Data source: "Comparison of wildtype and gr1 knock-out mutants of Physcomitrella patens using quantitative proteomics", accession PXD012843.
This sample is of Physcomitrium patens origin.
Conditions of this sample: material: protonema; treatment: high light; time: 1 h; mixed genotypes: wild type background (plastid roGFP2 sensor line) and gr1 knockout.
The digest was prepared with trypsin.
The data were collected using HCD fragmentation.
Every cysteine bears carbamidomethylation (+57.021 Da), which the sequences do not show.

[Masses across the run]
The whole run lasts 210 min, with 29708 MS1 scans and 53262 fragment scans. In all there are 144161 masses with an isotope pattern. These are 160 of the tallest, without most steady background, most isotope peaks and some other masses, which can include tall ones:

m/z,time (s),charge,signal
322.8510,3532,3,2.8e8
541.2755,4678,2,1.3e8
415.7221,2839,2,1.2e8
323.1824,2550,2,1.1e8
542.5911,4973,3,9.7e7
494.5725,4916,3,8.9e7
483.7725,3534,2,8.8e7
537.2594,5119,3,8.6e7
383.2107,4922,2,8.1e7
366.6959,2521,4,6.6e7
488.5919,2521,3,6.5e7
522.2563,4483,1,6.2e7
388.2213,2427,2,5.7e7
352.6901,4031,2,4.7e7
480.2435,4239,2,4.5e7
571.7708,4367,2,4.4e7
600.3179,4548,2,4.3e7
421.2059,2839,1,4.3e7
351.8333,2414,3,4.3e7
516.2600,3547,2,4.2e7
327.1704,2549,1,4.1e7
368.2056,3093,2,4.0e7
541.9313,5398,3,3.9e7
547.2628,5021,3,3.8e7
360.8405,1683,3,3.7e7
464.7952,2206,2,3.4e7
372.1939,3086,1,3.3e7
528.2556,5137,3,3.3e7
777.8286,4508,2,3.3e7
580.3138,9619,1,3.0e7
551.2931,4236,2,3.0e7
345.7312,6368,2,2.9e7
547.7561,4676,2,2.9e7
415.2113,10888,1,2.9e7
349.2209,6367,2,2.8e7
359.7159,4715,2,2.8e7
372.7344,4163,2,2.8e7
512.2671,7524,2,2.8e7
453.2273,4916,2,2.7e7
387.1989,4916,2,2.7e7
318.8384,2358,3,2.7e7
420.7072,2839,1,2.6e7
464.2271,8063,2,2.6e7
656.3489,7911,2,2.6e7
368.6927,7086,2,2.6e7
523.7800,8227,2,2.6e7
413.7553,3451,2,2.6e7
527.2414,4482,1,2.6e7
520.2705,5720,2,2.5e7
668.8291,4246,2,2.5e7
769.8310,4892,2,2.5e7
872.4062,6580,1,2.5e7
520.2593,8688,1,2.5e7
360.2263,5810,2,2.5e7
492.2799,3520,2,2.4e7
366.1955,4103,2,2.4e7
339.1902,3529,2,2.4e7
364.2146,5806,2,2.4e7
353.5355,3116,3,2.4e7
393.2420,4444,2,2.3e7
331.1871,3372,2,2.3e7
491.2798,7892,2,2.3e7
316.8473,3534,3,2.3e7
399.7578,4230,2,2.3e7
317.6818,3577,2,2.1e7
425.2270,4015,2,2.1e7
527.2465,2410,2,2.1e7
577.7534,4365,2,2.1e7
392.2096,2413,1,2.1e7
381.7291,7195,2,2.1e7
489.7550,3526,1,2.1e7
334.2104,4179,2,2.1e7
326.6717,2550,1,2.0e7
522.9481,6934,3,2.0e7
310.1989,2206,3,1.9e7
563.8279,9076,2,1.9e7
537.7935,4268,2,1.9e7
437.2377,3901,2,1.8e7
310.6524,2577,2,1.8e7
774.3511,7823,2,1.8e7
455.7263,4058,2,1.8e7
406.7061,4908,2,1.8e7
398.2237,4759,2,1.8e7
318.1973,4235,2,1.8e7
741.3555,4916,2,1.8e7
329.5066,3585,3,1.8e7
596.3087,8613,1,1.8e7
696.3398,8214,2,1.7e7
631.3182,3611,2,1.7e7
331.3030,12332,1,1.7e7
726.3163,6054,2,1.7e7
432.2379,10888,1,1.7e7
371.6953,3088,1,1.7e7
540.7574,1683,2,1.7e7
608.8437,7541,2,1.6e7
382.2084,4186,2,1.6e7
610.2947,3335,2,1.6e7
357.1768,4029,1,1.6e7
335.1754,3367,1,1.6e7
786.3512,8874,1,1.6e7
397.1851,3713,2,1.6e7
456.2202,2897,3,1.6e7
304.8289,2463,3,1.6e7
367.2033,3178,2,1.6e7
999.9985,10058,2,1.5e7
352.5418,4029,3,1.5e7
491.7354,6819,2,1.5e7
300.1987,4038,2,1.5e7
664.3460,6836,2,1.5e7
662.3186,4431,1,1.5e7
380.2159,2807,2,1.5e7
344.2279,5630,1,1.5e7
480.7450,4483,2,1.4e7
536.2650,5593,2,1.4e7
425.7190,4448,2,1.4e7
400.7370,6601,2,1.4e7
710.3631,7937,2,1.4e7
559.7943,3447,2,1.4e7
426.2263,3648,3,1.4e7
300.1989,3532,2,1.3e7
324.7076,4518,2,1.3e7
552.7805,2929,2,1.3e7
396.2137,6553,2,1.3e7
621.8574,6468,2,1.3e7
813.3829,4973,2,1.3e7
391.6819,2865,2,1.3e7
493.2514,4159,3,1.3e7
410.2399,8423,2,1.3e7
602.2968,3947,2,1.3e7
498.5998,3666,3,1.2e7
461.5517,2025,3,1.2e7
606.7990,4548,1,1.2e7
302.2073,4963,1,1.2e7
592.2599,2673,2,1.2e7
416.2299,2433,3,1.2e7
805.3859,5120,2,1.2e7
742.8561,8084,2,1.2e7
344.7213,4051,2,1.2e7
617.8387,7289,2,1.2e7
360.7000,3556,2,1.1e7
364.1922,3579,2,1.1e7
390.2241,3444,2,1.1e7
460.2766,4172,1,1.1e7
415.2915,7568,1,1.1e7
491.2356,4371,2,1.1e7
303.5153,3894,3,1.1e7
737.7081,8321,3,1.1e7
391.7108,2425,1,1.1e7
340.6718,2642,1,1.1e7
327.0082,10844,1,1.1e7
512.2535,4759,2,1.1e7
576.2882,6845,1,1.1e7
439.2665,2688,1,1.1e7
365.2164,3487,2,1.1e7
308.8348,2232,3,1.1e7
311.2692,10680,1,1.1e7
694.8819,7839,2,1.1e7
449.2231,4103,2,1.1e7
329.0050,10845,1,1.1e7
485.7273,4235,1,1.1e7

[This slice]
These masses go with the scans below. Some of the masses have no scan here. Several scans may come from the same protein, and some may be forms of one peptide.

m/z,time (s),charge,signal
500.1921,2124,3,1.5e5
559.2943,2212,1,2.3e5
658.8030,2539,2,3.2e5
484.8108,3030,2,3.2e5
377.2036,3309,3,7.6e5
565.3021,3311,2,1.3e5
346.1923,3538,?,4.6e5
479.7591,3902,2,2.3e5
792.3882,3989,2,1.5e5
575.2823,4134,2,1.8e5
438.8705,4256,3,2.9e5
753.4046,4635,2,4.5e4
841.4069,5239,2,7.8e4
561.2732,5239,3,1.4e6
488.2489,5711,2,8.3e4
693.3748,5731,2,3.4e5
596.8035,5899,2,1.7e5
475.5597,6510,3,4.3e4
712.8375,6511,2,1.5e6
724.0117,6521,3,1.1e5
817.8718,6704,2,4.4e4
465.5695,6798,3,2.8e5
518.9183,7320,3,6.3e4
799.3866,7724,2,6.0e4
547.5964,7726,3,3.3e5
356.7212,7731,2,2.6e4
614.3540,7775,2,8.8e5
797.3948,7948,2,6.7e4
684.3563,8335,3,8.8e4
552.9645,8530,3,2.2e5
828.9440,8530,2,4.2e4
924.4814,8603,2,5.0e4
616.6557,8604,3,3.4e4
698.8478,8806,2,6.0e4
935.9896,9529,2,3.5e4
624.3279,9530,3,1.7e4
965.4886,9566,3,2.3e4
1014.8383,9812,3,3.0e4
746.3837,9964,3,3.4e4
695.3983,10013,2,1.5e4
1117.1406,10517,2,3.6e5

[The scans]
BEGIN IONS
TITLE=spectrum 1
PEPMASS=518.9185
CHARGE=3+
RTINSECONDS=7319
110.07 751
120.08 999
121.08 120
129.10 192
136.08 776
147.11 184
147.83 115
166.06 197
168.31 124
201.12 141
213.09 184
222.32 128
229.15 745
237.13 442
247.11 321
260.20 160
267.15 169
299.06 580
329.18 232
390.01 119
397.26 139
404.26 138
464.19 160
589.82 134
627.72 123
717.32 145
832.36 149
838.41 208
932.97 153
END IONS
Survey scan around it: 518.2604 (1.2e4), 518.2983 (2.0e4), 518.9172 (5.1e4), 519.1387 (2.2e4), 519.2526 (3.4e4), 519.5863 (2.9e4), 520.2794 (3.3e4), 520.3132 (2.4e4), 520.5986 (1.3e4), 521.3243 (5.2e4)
Potential peptides:
* VHFFDADYYHIK | 99%
Marked peaks:
- 147.11: y1 +K
- 260.20: y2 +I
- 397.26: y3 +H
- 838.41: y6 +DYY
- 237.13: b2 +VH
- 717.32: b6
- 832.36: b7 +D
- 129.10: y1-H2O
- 464.19: int(YYH)
- 110.07: imm(H)
- 120.08: imm(F)
- 136.08: imm(Y)

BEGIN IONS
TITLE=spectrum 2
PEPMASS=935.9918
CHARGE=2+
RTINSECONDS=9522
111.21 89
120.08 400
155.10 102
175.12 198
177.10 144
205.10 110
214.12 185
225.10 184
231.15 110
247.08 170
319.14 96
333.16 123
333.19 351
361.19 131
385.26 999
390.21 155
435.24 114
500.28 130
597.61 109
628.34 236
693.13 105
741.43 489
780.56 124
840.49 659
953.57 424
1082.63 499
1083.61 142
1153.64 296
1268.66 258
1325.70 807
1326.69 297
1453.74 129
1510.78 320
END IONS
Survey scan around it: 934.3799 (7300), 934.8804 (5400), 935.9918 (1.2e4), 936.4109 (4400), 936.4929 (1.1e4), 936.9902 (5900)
Potential peptides:
* VGGFGQGDAEIVLQDPLR | 99%
Marked peaks:
- 175.12: y1 +R
- 385.26: y3 +PL
- 500.28: y4 +D
- 628.34: y5 +Q
- 741.43: y6 +L
- 840.49: y7 +V
- 953.57: y8 +I
- 1082.63: y9 +E
- 1153.64: y10 +A
- 1325.70: y12 +GD
- 1510.78: y14 +GQ
- 214.12: b3 +VGG
- 361.19: b4 +F
- 333.19: a4
- 177.10: int(GF-CO)
- 205.10: int(GF)
- 319.14: int(GGFG)
- 333.16: int(FGQ)
- 120.08: imm(F)

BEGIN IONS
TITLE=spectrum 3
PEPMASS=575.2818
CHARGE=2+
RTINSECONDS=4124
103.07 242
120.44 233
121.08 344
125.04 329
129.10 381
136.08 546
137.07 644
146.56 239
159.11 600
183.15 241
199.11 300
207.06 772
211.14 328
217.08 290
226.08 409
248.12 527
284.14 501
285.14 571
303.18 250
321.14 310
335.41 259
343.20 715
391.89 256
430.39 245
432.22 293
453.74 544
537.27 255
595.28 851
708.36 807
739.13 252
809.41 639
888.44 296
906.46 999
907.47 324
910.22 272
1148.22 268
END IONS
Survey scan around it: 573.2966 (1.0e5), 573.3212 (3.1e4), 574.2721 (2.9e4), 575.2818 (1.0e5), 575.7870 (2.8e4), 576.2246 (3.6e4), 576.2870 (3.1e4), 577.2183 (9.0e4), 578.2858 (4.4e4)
Potential peptides:
* ENPTLYEGAR | 99%
Marked peaks:
- 303.18: y3 +GAR
- 432.22: y4 +E
- 595.28: y5 +Y
- 708.36: y6 +L
- 809.41: y7 +T
- 906.46: y8 +P
- 453.74: y8++
- 226.08: b2-H2O
- 537.27: b5-H2O
- 136.08: imm(Y)

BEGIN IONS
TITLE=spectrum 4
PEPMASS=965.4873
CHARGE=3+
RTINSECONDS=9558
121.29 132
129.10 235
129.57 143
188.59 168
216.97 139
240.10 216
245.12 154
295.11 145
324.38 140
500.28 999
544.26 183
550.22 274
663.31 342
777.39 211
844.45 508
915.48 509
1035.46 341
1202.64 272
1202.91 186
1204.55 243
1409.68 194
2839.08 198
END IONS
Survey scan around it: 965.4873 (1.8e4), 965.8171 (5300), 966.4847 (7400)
Potential peptides:
* GDFKEEDTILIDSDLTSVAGSSLPQQK isolated at M+1 | 60%
* anything else | 40%
Marked peaks:
- 500.28: y4
- 844.45: y8
- 915.48: y9 +A
- 1202.64: y12 +TSV
- 1035.46: b9
- 129.10: y1-H2O
- 1409.68: y26-H2O++

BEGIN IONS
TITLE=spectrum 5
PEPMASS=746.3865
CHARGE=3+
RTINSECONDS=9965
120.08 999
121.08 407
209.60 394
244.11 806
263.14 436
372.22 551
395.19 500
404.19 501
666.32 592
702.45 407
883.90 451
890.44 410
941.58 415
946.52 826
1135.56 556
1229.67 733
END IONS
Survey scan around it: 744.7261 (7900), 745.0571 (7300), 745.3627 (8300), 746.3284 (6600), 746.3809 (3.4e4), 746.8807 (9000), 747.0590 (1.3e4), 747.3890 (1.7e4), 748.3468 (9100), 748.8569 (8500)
Potential peptides:
* FQQVYVDQPSVEDTISILR | 90%
Marked peaks:
- 702.45: y6
- 946.52: y8 +ED
- 1229.67: y11 +PSV
- 404.19: b3 +FQQ
- 666.32: b5 +VY
- 263.14: int(VY)
- 120.08: imm(F)

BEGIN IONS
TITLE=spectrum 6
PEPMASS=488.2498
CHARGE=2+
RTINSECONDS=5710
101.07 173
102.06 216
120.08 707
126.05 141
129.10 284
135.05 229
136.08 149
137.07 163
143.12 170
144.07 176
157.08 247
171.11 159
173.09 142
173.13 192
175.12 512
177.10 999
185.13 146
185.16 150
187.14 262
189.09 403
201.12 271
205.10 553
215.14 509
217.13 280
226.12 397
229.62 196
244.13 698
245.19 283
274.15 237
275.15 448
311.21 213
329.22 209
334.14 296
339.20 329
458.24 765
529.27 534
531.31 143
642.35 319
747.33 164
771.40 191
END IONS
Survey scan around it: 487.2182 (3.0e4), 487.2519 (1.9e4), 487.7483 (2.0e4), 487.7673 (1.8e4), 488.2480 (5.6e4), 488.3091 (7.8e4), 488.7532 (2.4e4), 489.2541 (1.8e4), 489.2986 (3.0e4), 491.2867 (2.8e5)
Potential peptides:
* GFELAPADR | 99%
Marked peaks:
- 175.12: y1 +R
- 458.24: y4 +PAD
- 229.62: y4++
- 529.27: y5 +A
- 642.35: y6 +L
- 771.40: y7 +E
- 205.10: b2 +GF
- 334.14: b3 +E
- 177.10: a2
- 185.13: int(LA)
- 102.06: imm(E)
- 120.08: imm(F)

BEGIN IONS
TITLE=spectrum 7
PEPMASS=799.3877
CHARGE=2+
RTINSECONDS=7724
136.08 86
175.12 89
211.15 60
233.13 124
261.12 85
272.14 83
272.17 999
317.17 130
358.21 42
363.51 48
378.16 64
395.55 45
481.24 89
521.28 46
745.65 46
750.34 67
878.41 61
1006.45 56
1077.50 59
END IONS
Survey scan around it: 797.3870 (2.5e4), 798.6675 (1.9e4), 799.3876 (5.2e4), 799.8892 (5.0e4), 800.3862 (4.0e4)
Potential peptides:
* YPIFAQQAYEDPR | 99%
Marked peaks:
- 175.12: y1 +R
- 272.17: y2 +P
- 750.34: y6
- 878.41: y7 +Q
- 1006.45: y8 +Q
- 1077.50: y9 +A
- 261.12: b2 +YP
- 521.28: b4 +IF
- 233.13: a2
- 211.15: int(PI)
- 358.21: int(PIF)
- 136.08: imm(Y)

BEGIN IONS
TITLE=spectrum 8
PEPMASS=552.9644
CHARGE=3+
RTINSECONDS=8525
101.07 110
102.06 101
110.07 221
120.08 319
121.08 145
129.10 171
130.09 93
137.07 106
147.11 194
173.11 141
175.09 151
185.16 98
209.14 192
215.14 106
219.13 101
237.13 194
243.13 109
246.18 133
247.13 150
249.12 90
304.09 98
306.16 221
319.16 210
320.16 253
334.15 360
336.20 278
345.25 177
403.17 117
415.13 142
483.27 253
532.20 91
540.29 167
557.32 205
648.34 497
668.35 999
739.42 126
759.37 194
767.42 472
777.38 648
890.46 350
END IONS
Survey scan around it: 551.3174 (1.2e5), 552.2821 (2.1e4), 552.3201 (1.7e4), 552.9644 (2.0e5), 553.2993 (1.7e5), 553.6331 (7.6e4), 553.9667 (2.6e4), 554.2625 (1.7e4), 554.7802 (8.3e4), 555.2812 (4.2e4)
Potential peptides:
* HVVFGQVIEGMDVVK | 99%
Marked peaks:
- 147.11: y1 +K
- 246.18: y2 +V
- 345.25: y3 +V
- 648.34: y6 +GMD
- 777.38: y7 +E
- 890.46: y8 +I
- 237.13: b2 +HV
- 336.20: b3 +V
- 483.27: b4 +F
- 540.29: b5 +G
- 668.35: b6 +Q
- 767.42: b7 +V
- 129.10: y1-H2O
- 130.09: y1-NH3
- 759.37: y7-H2O
- 209.14: a2
- 739.42: a7
- 215.14: int(IE-CO)
- 243.13: int(IE)
- 304.09: int(GMD)
- 101.07: imm(Q)
- 102.06: imm(E)
- 110.07: imm(H)
- 120.08: imm(F)

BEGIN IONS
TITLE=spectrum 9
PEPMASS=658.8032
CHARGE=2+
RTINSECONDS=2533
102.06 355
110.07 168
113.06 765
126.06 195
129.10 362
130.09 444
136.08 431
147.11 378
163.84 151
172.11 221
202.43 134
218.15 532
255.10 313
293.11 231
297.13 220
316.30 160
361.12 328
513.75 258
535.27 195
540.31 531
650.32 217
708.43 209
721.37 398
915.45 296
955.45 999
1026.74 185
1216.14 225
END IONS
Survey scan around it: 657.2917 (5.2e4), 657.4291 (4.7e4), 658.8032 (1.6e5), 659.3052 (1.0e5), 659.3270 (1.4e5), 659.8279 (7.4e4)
Potential peptides:
* (ac)-TEEGHSVSTEAK | 90%
Marked peaks:
- 147.11: y1 +K
- 218.15: y2 +A
- 535.27: y5 +STE
- 721.37: y7 +SV
- 915.45: y9 +GH
- 129.10: y1-H2O
- 130.09: y1-NH3
- 513.75: y10-H2O++
- 255.10: b2-H2O
- 102.06: imm(E)
- 110.07: imm(H)

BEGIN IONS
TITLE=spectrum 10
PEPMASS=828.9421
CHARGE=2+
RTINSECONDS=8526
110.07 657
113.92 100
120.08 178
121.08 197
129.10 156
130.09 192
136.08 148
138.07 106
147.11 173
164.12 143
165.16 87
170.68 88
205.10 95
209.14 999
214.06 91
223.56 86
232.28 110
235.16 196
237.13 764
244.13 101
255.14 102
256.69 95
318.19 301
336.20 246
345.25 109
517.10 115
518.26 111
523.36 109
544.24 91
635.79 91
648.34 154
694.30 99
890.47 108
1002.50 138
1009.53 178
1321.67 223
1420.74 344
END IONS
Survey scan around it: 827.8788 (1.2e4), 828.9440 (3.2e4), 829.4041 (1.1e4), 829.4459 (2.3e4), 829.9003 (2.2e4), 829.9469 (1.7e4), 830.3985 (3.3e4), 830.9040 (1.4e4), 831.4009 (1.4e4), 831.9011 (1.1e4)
Same neutral mass as scan 8, at another charge and at about the same time. Recurring here: scan 8's b2, b3, y1, y3, y6 and y8.
Potential peptides:
* HVVFGQVIEGMDVVK | 90%
Marked peaks:
- 147.11: y1 +K
- 345.25: y3 +VV
- 648.34: y6 +GMD
- 890.47: y8 +IE
- 1321.67: y12
- 1420.74: y13 +V
- 237.13: b2 +HV
- 336.20: b3 +V
- 1009.53: b9
- 129.10: y1-H2O
- 130.09: y1-NH3
- 318.19: b3-H2O
- 209.14: a2
- 205.10: int(FG)
- 110.07: imm(H)
- 120.08: imm(F)

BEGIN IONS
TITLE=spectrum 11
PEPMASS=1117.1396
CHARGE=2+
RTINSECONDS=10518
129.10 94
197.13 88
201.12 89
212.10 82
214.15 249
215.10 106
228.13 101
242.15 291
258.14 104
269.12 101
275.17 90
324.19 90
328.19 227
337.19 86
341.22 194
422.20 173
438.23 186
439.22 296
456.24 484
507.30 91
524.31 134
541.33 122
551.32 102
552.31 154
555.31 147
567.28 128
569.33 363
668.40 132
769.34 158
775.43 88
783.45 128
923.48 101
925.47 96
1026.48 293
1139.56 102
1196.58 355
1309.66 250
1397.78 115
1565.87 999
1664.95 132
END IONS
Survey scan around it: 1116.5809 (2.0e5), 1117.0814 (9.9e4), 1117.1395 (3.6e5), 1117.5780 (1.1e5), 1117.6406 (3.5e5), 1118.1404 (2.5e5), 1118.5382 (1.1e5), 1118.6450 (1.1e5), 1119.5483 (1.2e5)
Potential peptides:
* QIVDIVPAGPELIISEGELIK | 90%
Marked peaks:
- 775.43: y7
- 1397.78: y13
- 1565.87: y15 +PA
- 783.45: y15++
- 1664.95: y16 +V
- 242.15: b2 +QI
- 341.22: b3 +V
- 456.24: b4 +D
- 569.33: b5 +I
- 668.40: b6 +V
- 129.10: y1-H2O
- 541.33: y5-H2O
- 324.19: b3-NH3
- 438.23: b4-H2O
- 439.22: b4-NH3
- 551.32: b5-H2O
- 552.31: b5-NH3
- 214.15: a2
- 197.13: int(VP)
- 201.12: int(IS)
- 215.10: int(VD)
- 328.19: int(IVD)

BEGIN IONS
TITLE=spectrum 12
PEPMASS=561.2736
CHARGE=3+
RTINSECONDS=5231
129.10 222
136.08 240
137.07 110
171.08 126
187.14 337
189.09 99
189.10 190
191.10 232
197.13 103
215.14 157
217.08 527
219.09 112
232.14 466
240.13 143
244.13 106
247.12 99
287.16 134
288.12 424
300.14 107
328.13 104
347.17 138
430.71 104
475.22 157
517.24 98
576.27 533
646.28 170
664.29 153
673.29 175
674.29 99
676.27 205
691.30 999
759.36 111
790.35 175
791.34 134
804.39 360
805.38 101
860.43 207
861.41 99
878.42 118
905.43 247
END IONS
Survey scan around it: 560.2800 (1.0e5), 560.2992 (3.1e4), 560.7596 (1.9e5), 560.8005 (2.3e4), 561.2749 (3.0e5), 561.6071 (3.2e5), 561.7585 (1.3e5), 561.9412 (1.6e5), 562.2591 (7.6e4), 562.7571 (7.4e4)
Potential peptides:
* EKGGYEITIDTQDGR | 99%
Marked peaks:
- 232.14: y2 +GR
- 347.17: y3 +D
- 475.22: y4 +Q
- 576.27: y5 +T
- 691.30: y6 +D
- 804.39: y7 +I
- 905.43: y8 +T
- 664.29: b6
- 878.42: b8 +IT
- 673.29: y6-H2O
- 240.13: b2-H2O
- 517.24: b5-H2O
- 646.28: b6-H2O
- 759.36: b7-H2O
- 430.71: b8-H2O++
- 187.14: int(IT-CO)
- 189.09: int(DT-CO)
- 197.13: int(IT-H2O)
- 215.14: int(IT)
- 217.08: int(DT)
- 136.08: imm(Y)

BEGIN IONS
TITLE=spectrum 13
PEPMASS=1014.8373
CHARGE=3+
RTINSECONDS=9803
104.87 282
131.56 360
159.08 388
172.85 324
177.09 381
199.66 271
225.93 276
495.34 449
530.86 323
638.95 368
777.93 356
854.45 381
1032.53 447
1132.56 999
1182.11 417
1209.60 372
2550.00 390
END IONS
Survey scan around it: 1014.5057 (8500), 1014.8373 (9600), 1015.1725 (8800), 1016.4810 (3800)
Potential peptides:
* RLPKPPPIWGFDTSDLDQAEVASDASASA isolated at M+1 | 60%
* anything else | 40%
Marked peaks:
- 177.09: y2 +SA
- 495.34: b4
- 854.45: b15++
- 1032.53: b18++ +LDQ
- 1132.56: b20++ +AE
- 1182.11: b21++ +V
- 159.08: y2-H2O

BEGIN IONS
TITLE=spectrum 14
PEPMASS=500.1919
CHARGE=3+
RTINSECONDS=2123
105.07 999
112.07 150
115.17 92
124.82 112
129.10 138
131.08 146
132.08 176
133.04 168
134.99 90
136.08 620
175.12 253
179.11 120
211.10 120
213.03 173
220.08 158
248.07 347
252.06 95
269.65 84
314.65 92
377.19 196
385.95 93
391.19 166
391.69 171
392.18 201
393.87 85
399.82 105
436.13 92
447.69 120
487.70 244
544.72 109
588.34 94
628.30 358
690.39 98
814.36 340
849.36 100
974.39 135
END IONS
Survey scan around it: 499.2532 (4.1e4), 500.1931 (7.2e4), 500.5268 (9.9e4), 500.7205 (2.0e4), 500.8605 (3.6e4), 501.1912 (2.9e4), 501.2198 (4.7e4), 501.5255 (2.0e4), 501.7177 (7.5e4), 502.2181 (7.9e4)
Potential peptides:
* SCYNCGEGGHMAR | 99%
Marked peaks:
- 175.12: y1 +R
- 377.19: y3 +MA
- 628.30: y6 +GGH
- 314.65: y6++
- 814.36: y8 +GE
- 974.39: y9 +C
- 487.70: y9++
- 544.72: y10++ +N
- 248.07: b2 +SC
- 220.08: a2
- 133.04: imm(C(cam))
- 136.08: imm(Y)

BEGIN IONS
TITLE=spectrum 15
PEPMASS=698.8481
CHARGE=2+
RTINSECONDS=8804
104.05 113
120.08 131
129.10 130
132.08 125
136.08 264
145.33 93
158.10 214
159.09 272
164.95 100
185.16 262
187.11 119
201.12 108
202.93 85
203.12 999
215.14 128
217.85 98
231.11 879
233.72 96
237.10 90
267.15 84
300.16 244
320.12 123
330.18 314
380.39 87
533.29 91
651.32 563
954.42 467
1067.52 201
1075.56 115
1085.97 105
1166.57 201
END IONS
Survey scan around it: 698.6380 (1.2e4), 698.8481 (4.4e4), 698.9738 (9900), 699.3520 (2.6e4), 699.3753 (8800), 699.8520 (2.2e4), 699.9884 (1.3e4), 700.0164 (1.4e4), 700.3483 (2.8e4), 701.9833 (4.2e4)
Potential peptides:
* MVVISTDPFMEK | 90%
Marked peaks:
- 651.32: y5
- 954.42: y8 +STD
- 1067.52: y9 +I
- 1166.57: y10 +V
- 231.11: b2 +MV
- 330.18: b3 +V
- 129.10: y1-H2O
- 203.12: a2
- 201.12: int(IS)
- 104.05: imm(M)
- 120.08: imm(F)

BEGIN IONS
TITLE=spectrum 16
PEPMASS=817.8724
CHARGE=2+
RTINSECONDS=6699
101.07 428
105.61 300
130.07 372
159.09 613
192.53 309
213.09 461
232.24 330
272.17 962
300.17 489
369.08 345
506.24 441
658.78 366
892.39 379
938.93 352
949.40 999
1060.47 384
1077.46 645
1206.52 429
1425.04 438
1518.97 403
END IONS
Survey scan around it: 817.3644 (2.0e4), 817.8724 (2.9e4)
Potential peptides:
* WLQEQGGVDDAEMR isolated at M+1 | 90%
Marked peaks:
- 506.24: y4
- 892.39: y8
- 949.40: y9 +G
- 1077.46: y10 +Q
- 1206.52: y11 +E
- 300.17: b2 +WL
- 658.78: y12-H2O++
- 272.17: a2
- 101.07: imm(Q)
- 159.09: imm(W)

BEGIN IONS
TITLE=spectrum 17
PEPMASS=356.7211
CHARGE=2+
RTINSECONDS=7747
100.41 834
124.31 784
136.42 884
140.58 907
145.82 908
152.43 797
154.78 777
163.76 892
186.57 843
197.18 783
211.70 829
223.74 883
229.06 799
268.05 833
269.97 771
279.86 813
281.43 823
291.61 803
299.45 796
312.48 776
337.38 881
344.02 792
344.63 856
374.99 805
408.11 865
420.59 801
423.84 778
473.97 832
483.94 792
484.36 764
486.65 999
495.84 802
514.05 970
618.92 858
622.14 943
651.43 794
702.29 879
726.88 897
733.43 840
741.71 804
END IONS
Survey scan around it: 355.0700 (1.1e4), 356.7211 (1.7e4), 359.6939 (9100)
Potential peptides: unassigned

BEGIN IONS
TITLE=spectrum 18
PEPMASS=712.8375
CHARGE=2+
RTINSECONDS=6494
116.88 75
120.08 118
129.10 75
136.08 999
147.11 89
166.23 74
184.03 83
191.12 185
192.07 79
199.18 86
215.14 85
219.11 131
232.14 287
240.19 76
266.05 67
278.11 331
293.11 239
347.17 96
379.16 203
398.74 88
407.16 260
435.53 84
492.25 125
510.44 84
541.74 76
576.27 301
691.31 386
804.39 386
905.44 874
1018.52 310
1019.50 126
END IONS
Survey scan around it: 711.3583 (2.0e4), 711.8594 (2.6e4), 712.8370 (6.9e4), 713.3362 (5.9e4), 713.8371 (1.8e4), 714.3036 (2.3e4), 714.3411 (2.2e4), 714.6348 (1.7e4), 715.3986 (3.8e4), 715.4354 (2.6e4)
Relative to scan 12, this peptide measures about 257.14 Da lighter. The peaks in common include scan 12's y2, y3, y5, y6, y7 and y8. Shifted by that mass: that scan's b6 to 407.16 (b4 here).
Potential peptides:
* GGYEITIDTQDGR | 99%
Marked peaks:
- 232.14: y2 +GR
- 347.17: y3 +D
- 576.27: y5 +TQ
- 691.31: y6 +D
- 804.39: y7 +I
- 905.44: y8 +T
- 1018.52: y9 +I
- 278.11: b3 +GGY
- 407.16: b4 +E
- 379.16: a4
- 215.14: int(IT)
- 293.11: int(YE)
- 136.08: imm(Y)

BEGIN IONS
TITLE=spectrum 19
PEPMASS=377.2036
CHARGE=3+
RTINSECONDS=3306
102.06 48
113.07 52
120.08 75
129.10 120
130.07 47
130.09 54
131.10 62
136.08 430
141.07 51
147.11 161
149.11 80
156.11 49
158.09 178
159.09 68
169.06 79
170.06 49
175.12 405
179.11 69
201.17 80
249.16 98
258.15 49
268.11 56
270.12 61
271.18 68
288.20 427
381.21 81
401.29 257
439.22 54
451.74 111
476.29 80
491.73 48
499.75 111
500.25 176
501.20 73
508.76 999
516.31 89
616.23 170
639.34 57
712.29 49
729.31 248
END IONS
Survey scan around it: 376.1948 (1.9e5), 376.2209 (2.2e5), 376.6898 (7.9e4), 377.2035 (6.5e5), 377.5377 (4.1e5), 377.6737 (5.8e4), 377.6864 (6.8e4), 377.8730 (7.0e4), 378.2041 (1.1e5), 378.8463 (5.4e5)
Potential peptides:
* LNRDDDIIR | 99%
Marked peaks:
- 175.12: y1 +R
- 288.20: y2 +I
- 401.29: y3 +I
- 516.31: y4 +D
- 451.74: y7++ +RDD
- 508.76: y8++ +N
- 729.31: b6
- 158.09: y1-NH3
- 271.18: y2-NH3
- 499.75: y8-H2O++
- 500.25: y8-NH3++
- 712.29: b6-NH3
- 501.20: int(NRDD)

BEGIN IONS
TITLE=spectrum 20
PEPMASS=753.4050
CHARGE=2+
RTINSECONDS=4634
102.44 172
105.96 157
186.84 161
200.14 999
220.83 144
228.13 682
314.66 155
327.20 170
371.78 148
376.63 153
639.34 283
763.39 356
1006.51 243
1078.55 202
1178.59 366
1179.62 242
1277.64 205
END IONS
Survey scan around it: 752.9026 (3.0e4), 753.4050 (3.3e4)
Potential peptides:
* NIVTADKLESTASR isolated at M+1 | 90%
Marked peaks:
- 763.39: y7
- 1006.51: y9 +DK
- 1178.59: y11 +TA
- 639.34: y12++ +V
- 228.13: b2 +NI
- 327.20: b3 +V
- 200.14: a2

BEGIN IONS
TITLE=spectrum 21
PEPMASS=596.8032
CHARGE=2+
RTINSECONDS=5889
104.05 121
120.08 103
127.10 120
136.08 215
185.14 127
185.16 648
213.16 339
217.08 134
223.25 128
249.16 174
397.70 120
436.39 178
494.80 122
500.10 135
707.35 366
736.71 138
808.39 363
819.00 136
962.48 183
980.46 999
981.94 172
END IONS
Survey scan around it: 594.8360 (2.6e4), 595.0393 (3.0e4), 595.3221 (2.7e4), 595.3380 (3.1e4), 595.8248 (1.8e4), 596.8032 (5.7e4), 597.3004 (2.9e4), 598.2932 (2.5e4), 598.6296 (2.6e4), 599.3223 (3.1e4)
Potential peptides:
* VLGDTSGSMLGR | 90%
Marked peaks:
- 707.35: y7
- 808.39: y8 +T
- 980.46: y10 +GD
- 213.16: b2 +VL
- 185.16: a2
- 104.05: imm(M)

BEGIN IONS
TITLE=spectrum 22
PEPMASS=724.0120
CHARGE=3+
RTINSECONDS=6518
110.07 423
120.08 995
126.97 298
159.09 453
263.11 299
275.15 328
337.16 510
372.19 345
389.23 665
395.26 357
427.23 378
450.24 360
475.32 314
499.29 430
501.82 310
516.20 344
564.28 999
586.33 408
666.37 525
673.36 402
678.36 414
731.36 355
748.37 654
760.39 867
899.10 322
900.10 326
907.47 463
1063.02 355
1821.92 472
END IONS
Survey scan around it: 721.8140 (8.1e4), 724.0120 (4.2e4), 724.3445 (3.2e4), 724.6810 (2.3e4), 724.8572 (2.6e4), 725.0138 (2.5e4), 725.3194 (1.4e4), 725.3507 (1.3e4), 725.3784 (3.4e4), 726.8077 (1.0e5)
Potential peptides:
* HAQINPSPDTSDFSSSPLNR | 90%
Marked peaks:
- 499.29: y4
- 586.33: y5 +S
- 673.36: y6 +S
- 760.39: y7 +S
- 907.47: y8 +F
- 337.16: b3 +HAQ
- 450.24: b4 +I
- 564.28: b5 +N
- 748.37: b7 +PS
- 372.19: y7-NH3++
- 110.07: imm(H)
- 120.08: imm(F)

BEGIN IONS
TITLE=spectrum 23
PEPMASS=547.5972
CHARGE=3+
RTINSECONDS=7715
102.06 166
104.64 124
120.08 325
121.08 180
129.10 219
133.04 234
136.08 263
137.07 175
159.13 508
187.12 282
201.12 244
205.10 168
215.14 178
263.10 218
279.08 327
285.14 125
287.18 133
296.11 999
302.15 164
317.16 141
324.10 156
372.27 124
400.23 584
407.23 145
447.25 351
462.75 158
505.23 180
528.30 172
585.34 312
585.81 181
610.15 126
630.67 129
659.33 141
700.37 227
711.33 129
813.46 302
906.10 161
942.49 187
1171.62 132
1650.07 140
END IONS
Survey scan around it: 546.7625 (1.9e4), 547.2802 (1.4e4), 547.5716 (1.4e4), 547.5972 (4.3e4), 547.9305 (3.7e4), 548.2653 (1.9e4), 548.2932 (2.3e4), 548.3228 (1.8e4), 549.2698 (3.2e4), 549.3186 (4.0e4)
Potential peptides:
* CYFDIEIDGKPAGR | 99%
Marked peaks:
- 400.23: y4
- 585.34: y6 +GK
- 700.37: y7 +D
- 813.46: y8 +I
- 407.23: y8++
- 942.49: y9 +E
- 528.30: y10++ +I
- 585.81: y11++ +D
- 659.33: y12++ +F
- 324.10: b2 +CY
- 462.75: y9-H2O++
- 133.04: a1
- 296.11: a2
- 263.10: int(FD)
- 505.23: int(FDIE)
- 102.06: imm(E)
- 120.08: imm(F)
- 136.08: imm(Y)

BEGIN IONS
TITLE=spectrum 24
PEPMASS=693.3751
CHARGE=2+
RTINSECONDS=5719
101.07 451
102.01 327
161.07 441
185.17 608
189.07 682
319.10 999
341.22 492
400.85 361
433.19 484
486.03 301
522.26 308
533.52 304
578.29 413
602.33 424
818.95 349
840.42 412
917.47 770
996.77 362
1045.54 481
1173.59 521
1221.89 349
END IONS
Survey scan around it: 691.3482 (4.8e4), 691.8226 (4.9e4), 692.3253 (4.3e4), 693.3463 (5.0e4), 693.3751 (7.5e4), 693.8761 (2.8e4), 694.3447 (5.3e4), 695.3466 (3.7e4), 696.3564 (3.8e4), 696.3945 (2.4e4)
Potential peptides:
* VIQQSVENELAR | 90%
Marked peaks:
- 602.33: y5
- 917.47: y8 +SVE
- 1045.54: y9 +Q
- 1173.59: y10 +Q
- 341.22: b3 +VIQ
- 185.17: a2
- 101.07: imm(Q)

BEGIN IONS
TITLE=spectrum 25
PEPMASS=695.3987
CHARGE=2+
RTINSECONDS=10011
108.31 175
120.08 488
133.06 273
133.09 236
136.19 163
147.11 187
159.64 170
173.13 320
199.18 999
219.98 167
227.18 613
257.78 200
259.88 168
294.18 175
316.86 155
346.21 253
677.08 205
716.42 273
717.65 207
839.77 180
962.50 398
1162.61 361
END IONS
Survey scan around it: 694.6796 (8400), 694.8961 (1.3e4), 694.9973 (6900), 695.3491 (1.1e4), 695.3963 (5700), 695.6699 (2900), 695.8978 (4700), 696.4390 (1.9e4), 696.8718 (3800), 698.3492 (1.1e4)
Potential peptides:
* LISLDMGSLIAGAK isolated at M+1 | 90%
Marked peaks:
- 147.11: y1 +K
- 346.21: y4 +AGA
- 716.42: y8
- 962.50: y10 +DM
- 1162.61: y12 +SL
- 227.18: b2 +LI
- 199.18: a2

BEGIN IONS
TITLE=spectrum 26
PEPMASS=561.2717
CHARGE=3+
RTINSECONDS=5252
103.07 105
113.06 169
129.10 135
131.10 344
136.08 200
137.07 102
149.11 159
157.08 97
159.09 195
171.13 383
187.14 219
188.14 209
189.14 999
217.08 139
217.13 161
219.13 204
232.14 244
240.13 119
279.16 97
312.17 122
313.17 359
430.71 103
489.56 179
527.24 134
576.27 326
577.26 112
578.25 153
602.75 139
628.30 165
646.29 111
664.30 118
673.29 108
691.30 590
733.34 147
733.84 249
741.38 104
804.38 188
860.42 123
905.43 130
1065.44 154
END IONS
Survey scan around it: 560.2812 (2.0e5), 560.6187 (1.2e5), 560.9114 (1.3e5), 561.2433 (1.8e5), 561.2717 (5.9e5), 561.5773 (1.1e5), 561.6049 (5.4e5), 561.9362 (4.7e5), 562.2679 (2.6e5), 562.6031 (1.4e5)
The same precursor as scan 12 and at about the same time. Shared peaks include scan 12's b6, y2, y5, y6, y7 and y8.
Potential peptides:
* EKGGYEITIDTQDGR | 90%
Marked peaks:
- 232.14: y2 +GR
- 576.27: y5 +TQD
- 691.30: y6 +D
- 804.38: y7 +I
- 905.43: y8 +T
- 664.30: b6
- 673.29: y6-H2O
- 240.13: b2-H2O
- 646.29: b6-H2O
- 430.71: b8-H2O++
- 136.08: imm(Y)

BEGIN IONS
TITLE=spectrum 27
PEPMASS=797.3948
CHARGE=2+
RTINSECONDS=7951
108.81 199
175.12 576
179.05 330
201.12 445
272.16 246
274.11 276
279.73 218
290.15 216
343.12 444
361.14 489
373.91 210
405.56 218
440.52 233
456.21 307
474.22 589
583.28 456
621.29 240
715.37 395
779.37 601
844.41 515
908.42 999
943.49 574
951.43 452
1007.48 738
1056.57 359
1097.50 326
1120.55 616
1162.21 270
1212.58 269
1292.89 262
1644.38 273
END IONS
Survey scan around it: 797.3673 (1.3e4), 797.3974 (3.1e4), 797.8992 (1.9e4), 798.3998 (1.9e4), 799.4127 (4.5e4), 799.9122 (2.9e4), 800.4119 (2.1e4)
Potential peptides:
* ISDSALVESAM(ox)LADR | 99%
Marked peaks:
- 175.12: y1 +R
- 290.15: y2 +D
- 621.29: y5 +M(ox)LA
- 779.37: y7 +SA
- 908.42: y8 +E
- 1007.48: y9 +V
- 1120.55: y10 +L
- 201.12: b2 +IS
- 474.22: b5 +DSA
- 715.37: y7-CH4SO
- 844.41: y8-CH4SO
- 943.49: y9-CH4SO
- 1056.57: y10-CH4SO
- 456.21: b5-H2O
- 272.16: int(SAL)
- 274.11: int(DSA)
- 361.14: int(SDSA)

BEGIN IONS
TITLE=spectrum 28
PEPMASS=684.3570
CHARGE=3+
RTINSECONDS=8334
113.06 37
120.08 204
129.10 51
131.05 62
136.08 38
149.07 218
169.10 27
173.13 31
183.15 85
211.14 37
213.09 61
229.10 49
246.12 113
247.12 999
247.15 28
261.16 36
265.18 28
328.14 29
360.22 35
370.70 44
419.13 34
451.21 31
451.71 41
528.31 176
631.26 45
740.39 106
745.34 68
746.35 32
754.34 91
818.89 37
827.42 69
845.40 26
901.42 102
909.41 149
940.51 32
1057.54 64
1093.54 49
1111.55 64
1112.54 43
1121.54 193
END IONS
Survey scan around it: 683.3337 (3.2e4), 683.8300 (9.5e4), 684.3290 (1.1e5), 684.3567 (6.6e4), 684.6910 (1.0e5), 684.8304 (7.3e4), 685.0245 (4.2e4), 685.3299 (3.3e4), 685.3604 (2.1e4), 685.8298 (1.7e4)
Potential peptides:
* KYSEM(ox)VFPILSPDPAVNK | 99%
Marked peaks:
- 261.16: y2 +NK
- 360.22: y3 +V
- 528.31: y5 +PA
- 740.39: y7 +PD
- 370.70: y7++
- 827.42: y8 +S
- 940.51: y9 +L
- 328.14: b5++
- 754.34: b6 +V
- 901.42: b7 +F
- 451.21: b7++
- 1111.55: b9 +PI
- 129.10: y1-H2O
- 1093.54: b9-H2O
- 120.08: imm(F)
- 136.08: imm(Y)

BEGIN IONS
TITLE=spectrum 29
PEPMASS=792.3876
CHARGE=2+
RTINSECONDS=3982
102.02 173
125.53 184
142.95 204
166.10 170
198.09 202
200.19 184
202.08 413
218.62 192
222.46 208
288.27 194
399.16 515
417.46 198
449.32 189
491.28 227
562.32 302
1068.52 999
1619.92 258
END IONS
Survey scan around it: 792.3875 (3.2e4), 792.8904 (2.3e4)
Potential peptides:
* SNNTVYNASAAGTVSK | 90%
Marked peaks:
- 491.28: y5
- 562.32: y6 +A
- 1068.52: y11
- 202.08: b2 +SN
- 399.16: b4-H2O

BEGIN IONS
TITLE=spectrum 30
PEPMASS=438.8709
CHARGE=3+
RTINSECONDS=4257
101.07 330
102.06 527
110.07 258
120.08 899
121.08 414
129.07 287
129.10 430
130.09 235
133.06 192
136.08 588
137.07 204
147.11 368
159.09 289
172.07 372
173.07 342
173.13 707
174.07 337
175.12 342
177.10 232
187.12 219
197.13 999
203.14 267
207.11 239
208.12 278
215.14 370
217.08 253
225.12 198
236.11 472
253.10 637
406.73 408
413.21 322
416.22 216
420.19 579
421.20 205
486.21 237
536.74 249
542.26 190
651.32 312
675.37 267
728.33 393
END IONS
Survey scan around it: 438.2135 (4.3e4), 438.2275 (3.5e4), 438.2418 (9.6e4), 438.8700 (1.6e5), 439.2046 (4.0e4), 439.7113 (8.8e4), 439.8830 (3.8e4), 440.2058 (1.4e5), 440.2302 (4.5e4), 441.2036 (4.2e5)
Potential peptides:
* ELTDQWEHEK | 99%
Marked peaks:
- 147.11: y1 +K
- 413.21: y3 +HE
- 207.11: y3++
- 542.26: y4 +E
- 728.33: y5 +W
- 486.21: y7++ +DQ
- 536.74: y8++ +T
- 129.10: y1-H2O
- 130.09: y1-NH3
- 420.19: y6-NH3++
- 225.12: b2-H2O
- 102.06: a1
- 215.14: a2
- 101.07: imm(Q)
- 110.07: imm(H)
- 159.09: imm(W)

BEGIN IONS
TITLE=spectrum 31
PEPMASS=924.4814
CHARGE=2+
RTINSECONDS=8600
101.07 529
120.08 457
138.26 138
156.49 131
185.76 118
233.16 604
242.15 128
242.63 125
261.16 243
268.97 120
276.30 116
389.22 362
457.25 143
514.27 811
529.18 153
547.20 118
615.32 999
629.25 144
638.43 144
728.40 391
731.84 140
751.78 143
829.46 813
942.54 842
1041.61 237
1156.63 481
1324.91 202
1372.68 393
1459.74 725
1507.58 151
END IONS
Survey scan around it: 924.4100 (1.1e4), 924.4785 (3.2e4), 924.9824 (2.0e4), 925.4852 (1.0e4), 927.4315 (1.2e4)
Potential peptides:
* FLQSSEDVLTITGPQGR | 99%
Marked peaks:
- 457.25: y4
- 514.27: y5 +G
- 615.32: y6 +T
- 728.40: y7 +I
- 829.46: y8 +T
- 942.54: y9 +L
- 1041.61: y10 +V
- 1156.63: y11 +D
- 1459.74: y14 +SSE
- 261.16: b2 +FL
- 389.22: b3 +Q
- 233.16: a2
- 242.15: int(LQ)
- 101.07: imm(Q)
- 120.08: imm(F)

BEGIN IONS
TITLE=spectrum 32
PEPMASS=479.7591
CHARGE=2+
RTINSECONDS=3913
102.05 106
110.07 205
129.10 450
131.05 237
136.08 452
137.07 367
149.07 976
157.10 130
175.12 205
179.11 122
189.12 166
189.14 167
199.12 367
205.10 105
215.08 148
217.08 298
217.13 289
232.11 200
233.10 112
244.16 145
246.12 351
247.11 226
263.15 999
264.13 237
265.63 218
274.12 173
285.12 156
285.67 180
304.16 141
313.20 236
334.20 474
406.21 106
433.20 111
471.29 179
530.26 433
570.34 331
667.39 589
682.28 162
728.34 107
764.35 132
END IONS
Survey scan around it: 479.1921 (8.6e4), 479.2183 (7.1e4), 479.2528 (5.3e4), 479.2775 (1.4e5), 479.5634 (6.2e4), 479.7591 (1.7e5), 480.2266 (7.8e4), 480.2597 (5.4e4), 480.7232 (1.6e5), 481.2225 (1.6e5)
Potential peptides:
* QYPPGLQR | 90%
Marked peaks:
- 175.12: y1 +R
- 570.34: y5
- 285.67: y5++
- 667.39: y6 +P
- 334.20: y6++
- 274.12: b2-H2O
- 264.13: a2
- 136.08: imm(Y)

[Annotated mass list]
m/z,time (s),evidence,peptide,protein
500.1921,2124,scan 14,SCYNCGEGGHMAR,a variant or close relative of Uncharacterized protein (A0A2K1KGT1)
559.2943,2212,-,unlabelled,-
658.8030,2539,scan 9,(ac)-TEEGHSVSTEAK,Uncharacterized protein (A0A2K1KGT1)
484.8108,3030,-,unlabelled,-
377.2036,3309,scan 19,LNRDDDIIR,Plastid ribosomal protein S6 (A0A2K1JDI7)
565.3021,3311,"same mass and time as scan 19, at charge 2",LNRDDDIIR,Plastid ribosomal protein S6 (A0A2K1JDI7)
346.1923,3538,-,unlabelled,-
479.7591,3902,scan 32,QYPPGLQR,Plastid ribosomal protein S6 (A0A2K1JDI7)
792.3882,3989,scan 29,SNNTVYNASAAGTVSK,petA
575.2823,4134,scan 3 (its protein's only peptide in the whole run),ENPTLYEGAR,protein disulfide-isomerase (A0A2K1KN59) (rests on one peptide)
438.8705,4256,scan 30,ELTDQWEHEK,Clp R domain-containing protein (A0A2K1IG27)
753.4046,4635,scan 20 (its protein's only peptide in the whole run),NIVTADKLESTASR isolated at M+1,60S ribosomal protein L27 (A9SPG7) (rests on one peptide)
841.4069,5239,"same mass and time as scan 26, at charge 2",EKGGYEITIDTQDGR,petA
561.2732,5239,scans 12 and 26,EKGGYEITIDTQDGR,petA
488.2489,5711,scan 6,GFELAPADR,petA
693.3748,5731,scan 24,VIQQSVENELAR,Clp R domain-containing protein (A0A2K1IG27)
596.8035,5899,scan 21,VLGDTSGSMLGR,Clp R domain-containing protein (A0A2K1IG27)
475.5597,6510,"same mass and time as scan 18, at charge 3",GGYEITIDTQDGR,petA
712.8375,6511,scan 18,GGYEITIDTQDGR,petA
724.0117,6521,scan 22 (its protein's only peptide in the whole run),HAQINPSPDTSDFSSSPLNR,RRM domain-containing protein (A0A7I4AN12) (rests on one peptide)
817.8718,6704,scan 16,WLQEQGGVDDAEMR isolated at M+1,phosphoribosylformylglycinamidine cyclo-ligase (A0A2K1KI88)
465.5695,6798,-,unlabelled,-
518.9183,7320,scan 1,VHFFDADYYHIK,Eukaryotic translation initiation factor 3 subunit I (A9SCC8)
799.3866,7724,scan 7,YPIFAQQAYEDPR,petA
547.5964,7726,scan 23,CYFDIEIDGKPAGR,Peptidyl-prolyl cis-trans isomerase (A0A2K1IG64)
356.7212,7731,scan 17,unlabelled,-
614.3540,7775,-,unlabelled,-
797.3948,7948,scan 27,ISDSALVESAM(ox)LADR,Clp R domain-containing protein (A0A2K1IG27)
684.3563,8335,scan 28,KYSEM(ox)VFPILSPDPAVNK,petA
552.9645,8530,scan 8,HVVFGQVIEGMDVVK,Peptidyl-prolyl cis-trans isomerase (A0A2K1IG64)
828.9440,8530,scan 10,HVVFGQVIEGMDVVK,Peptidyl-prolyl cis-trans isomerase (A0A2K1IG64)
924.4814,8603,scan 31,FLQSSEDVLTITGPQGR,Eukaryotic translation initiation factor 3 subunit I (A9SCC8)
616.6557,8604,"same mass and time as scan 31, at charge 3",FLQSSEDVLTITGPQGR,Eukaryotic translation initiation factor 3 subunit I (A9SCC8)
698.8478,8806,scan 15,MVVISTDPFMEK,Eukaryotic translation initiation factor 3 subunit I (A9SCC8)
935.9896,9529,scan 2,VGGFGQGDAEIVLQDPLR,petA
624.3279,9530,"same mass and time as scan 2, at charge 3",VGGFGQGDAEIVLQDPLR,petA
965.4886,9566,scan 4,GDFKEEDTILIDSDLTSVAGSSLPQQK isolated at M+1 (uncertain),"Clp R domain-containing protein (A0A2K1IG27), if the peptide is right"
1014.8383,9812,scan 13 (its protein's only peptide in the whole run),RLPKPPPIWGFDTSDLDQAEVASDASASA isolated at M+1 (uncertain),"50S ribosomal protein 6, chloroplastic (A0A2K1KU48), if the peptide is right (rests on one peptide)"
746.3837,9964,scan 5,FQQVYVDQPSVEDTISILR,Clp R domain-containing protein (A0A2K1IG27)
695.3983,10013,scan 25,LISLDMGSLIAGAK isolated at M+1,Clp R domain-containing protein (A0A2K1IG27)
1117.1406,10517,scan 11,QIVDIVPAGPELIISEGELIK,petA

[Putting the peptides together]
- Scans 1, 15 and 31: 3 peptides of Eukaryotic translation initiation factor 3 subunit I (LOC112294554, A9SCC8). These scans cover residues 107-118, 132-148 and 314-325 of its 326 residues.
- Scans 2, 6, 7, 11, 12, 18, 26, 28 and 29: 8 peptides of Cytochrome f (petA, Q6YXL3). These scans cover residues 36-48, 115-123, 157-174, 201-216, 221-256 and 267-284 of its 319 residues.
- Scans 5, 21, 24, 25, 27 and 30: 6 peptides of Clp R domain-containing protein (LOC112276563, A0A2K1IG27). These scans cover residues 201-212, 364-377, 460-478, 492-506, 584-593 and 958-969 of its 1028 residues. Scan 4 may belong here too.
- Scans 8, 10 and 23: 2 peptides of Peptidyl-prolyl cis-trans isomerase (LOC112276657, A0A2K1IG64). These scans cover residues 87-100 and 208-222 of its 247 residues.
- Scans 9 and 14: 2 peptides of Uncharacterized protein (LOC112283522, A0A2K1KGT1) or of its close relatives.
- Scans 19 and 32: 2 peptides of Plastid ribosomal protein S6 (LOC112292745, A0A2K1JDI7). These scans cover residues 93-100 and 185-193 of its 201 residues.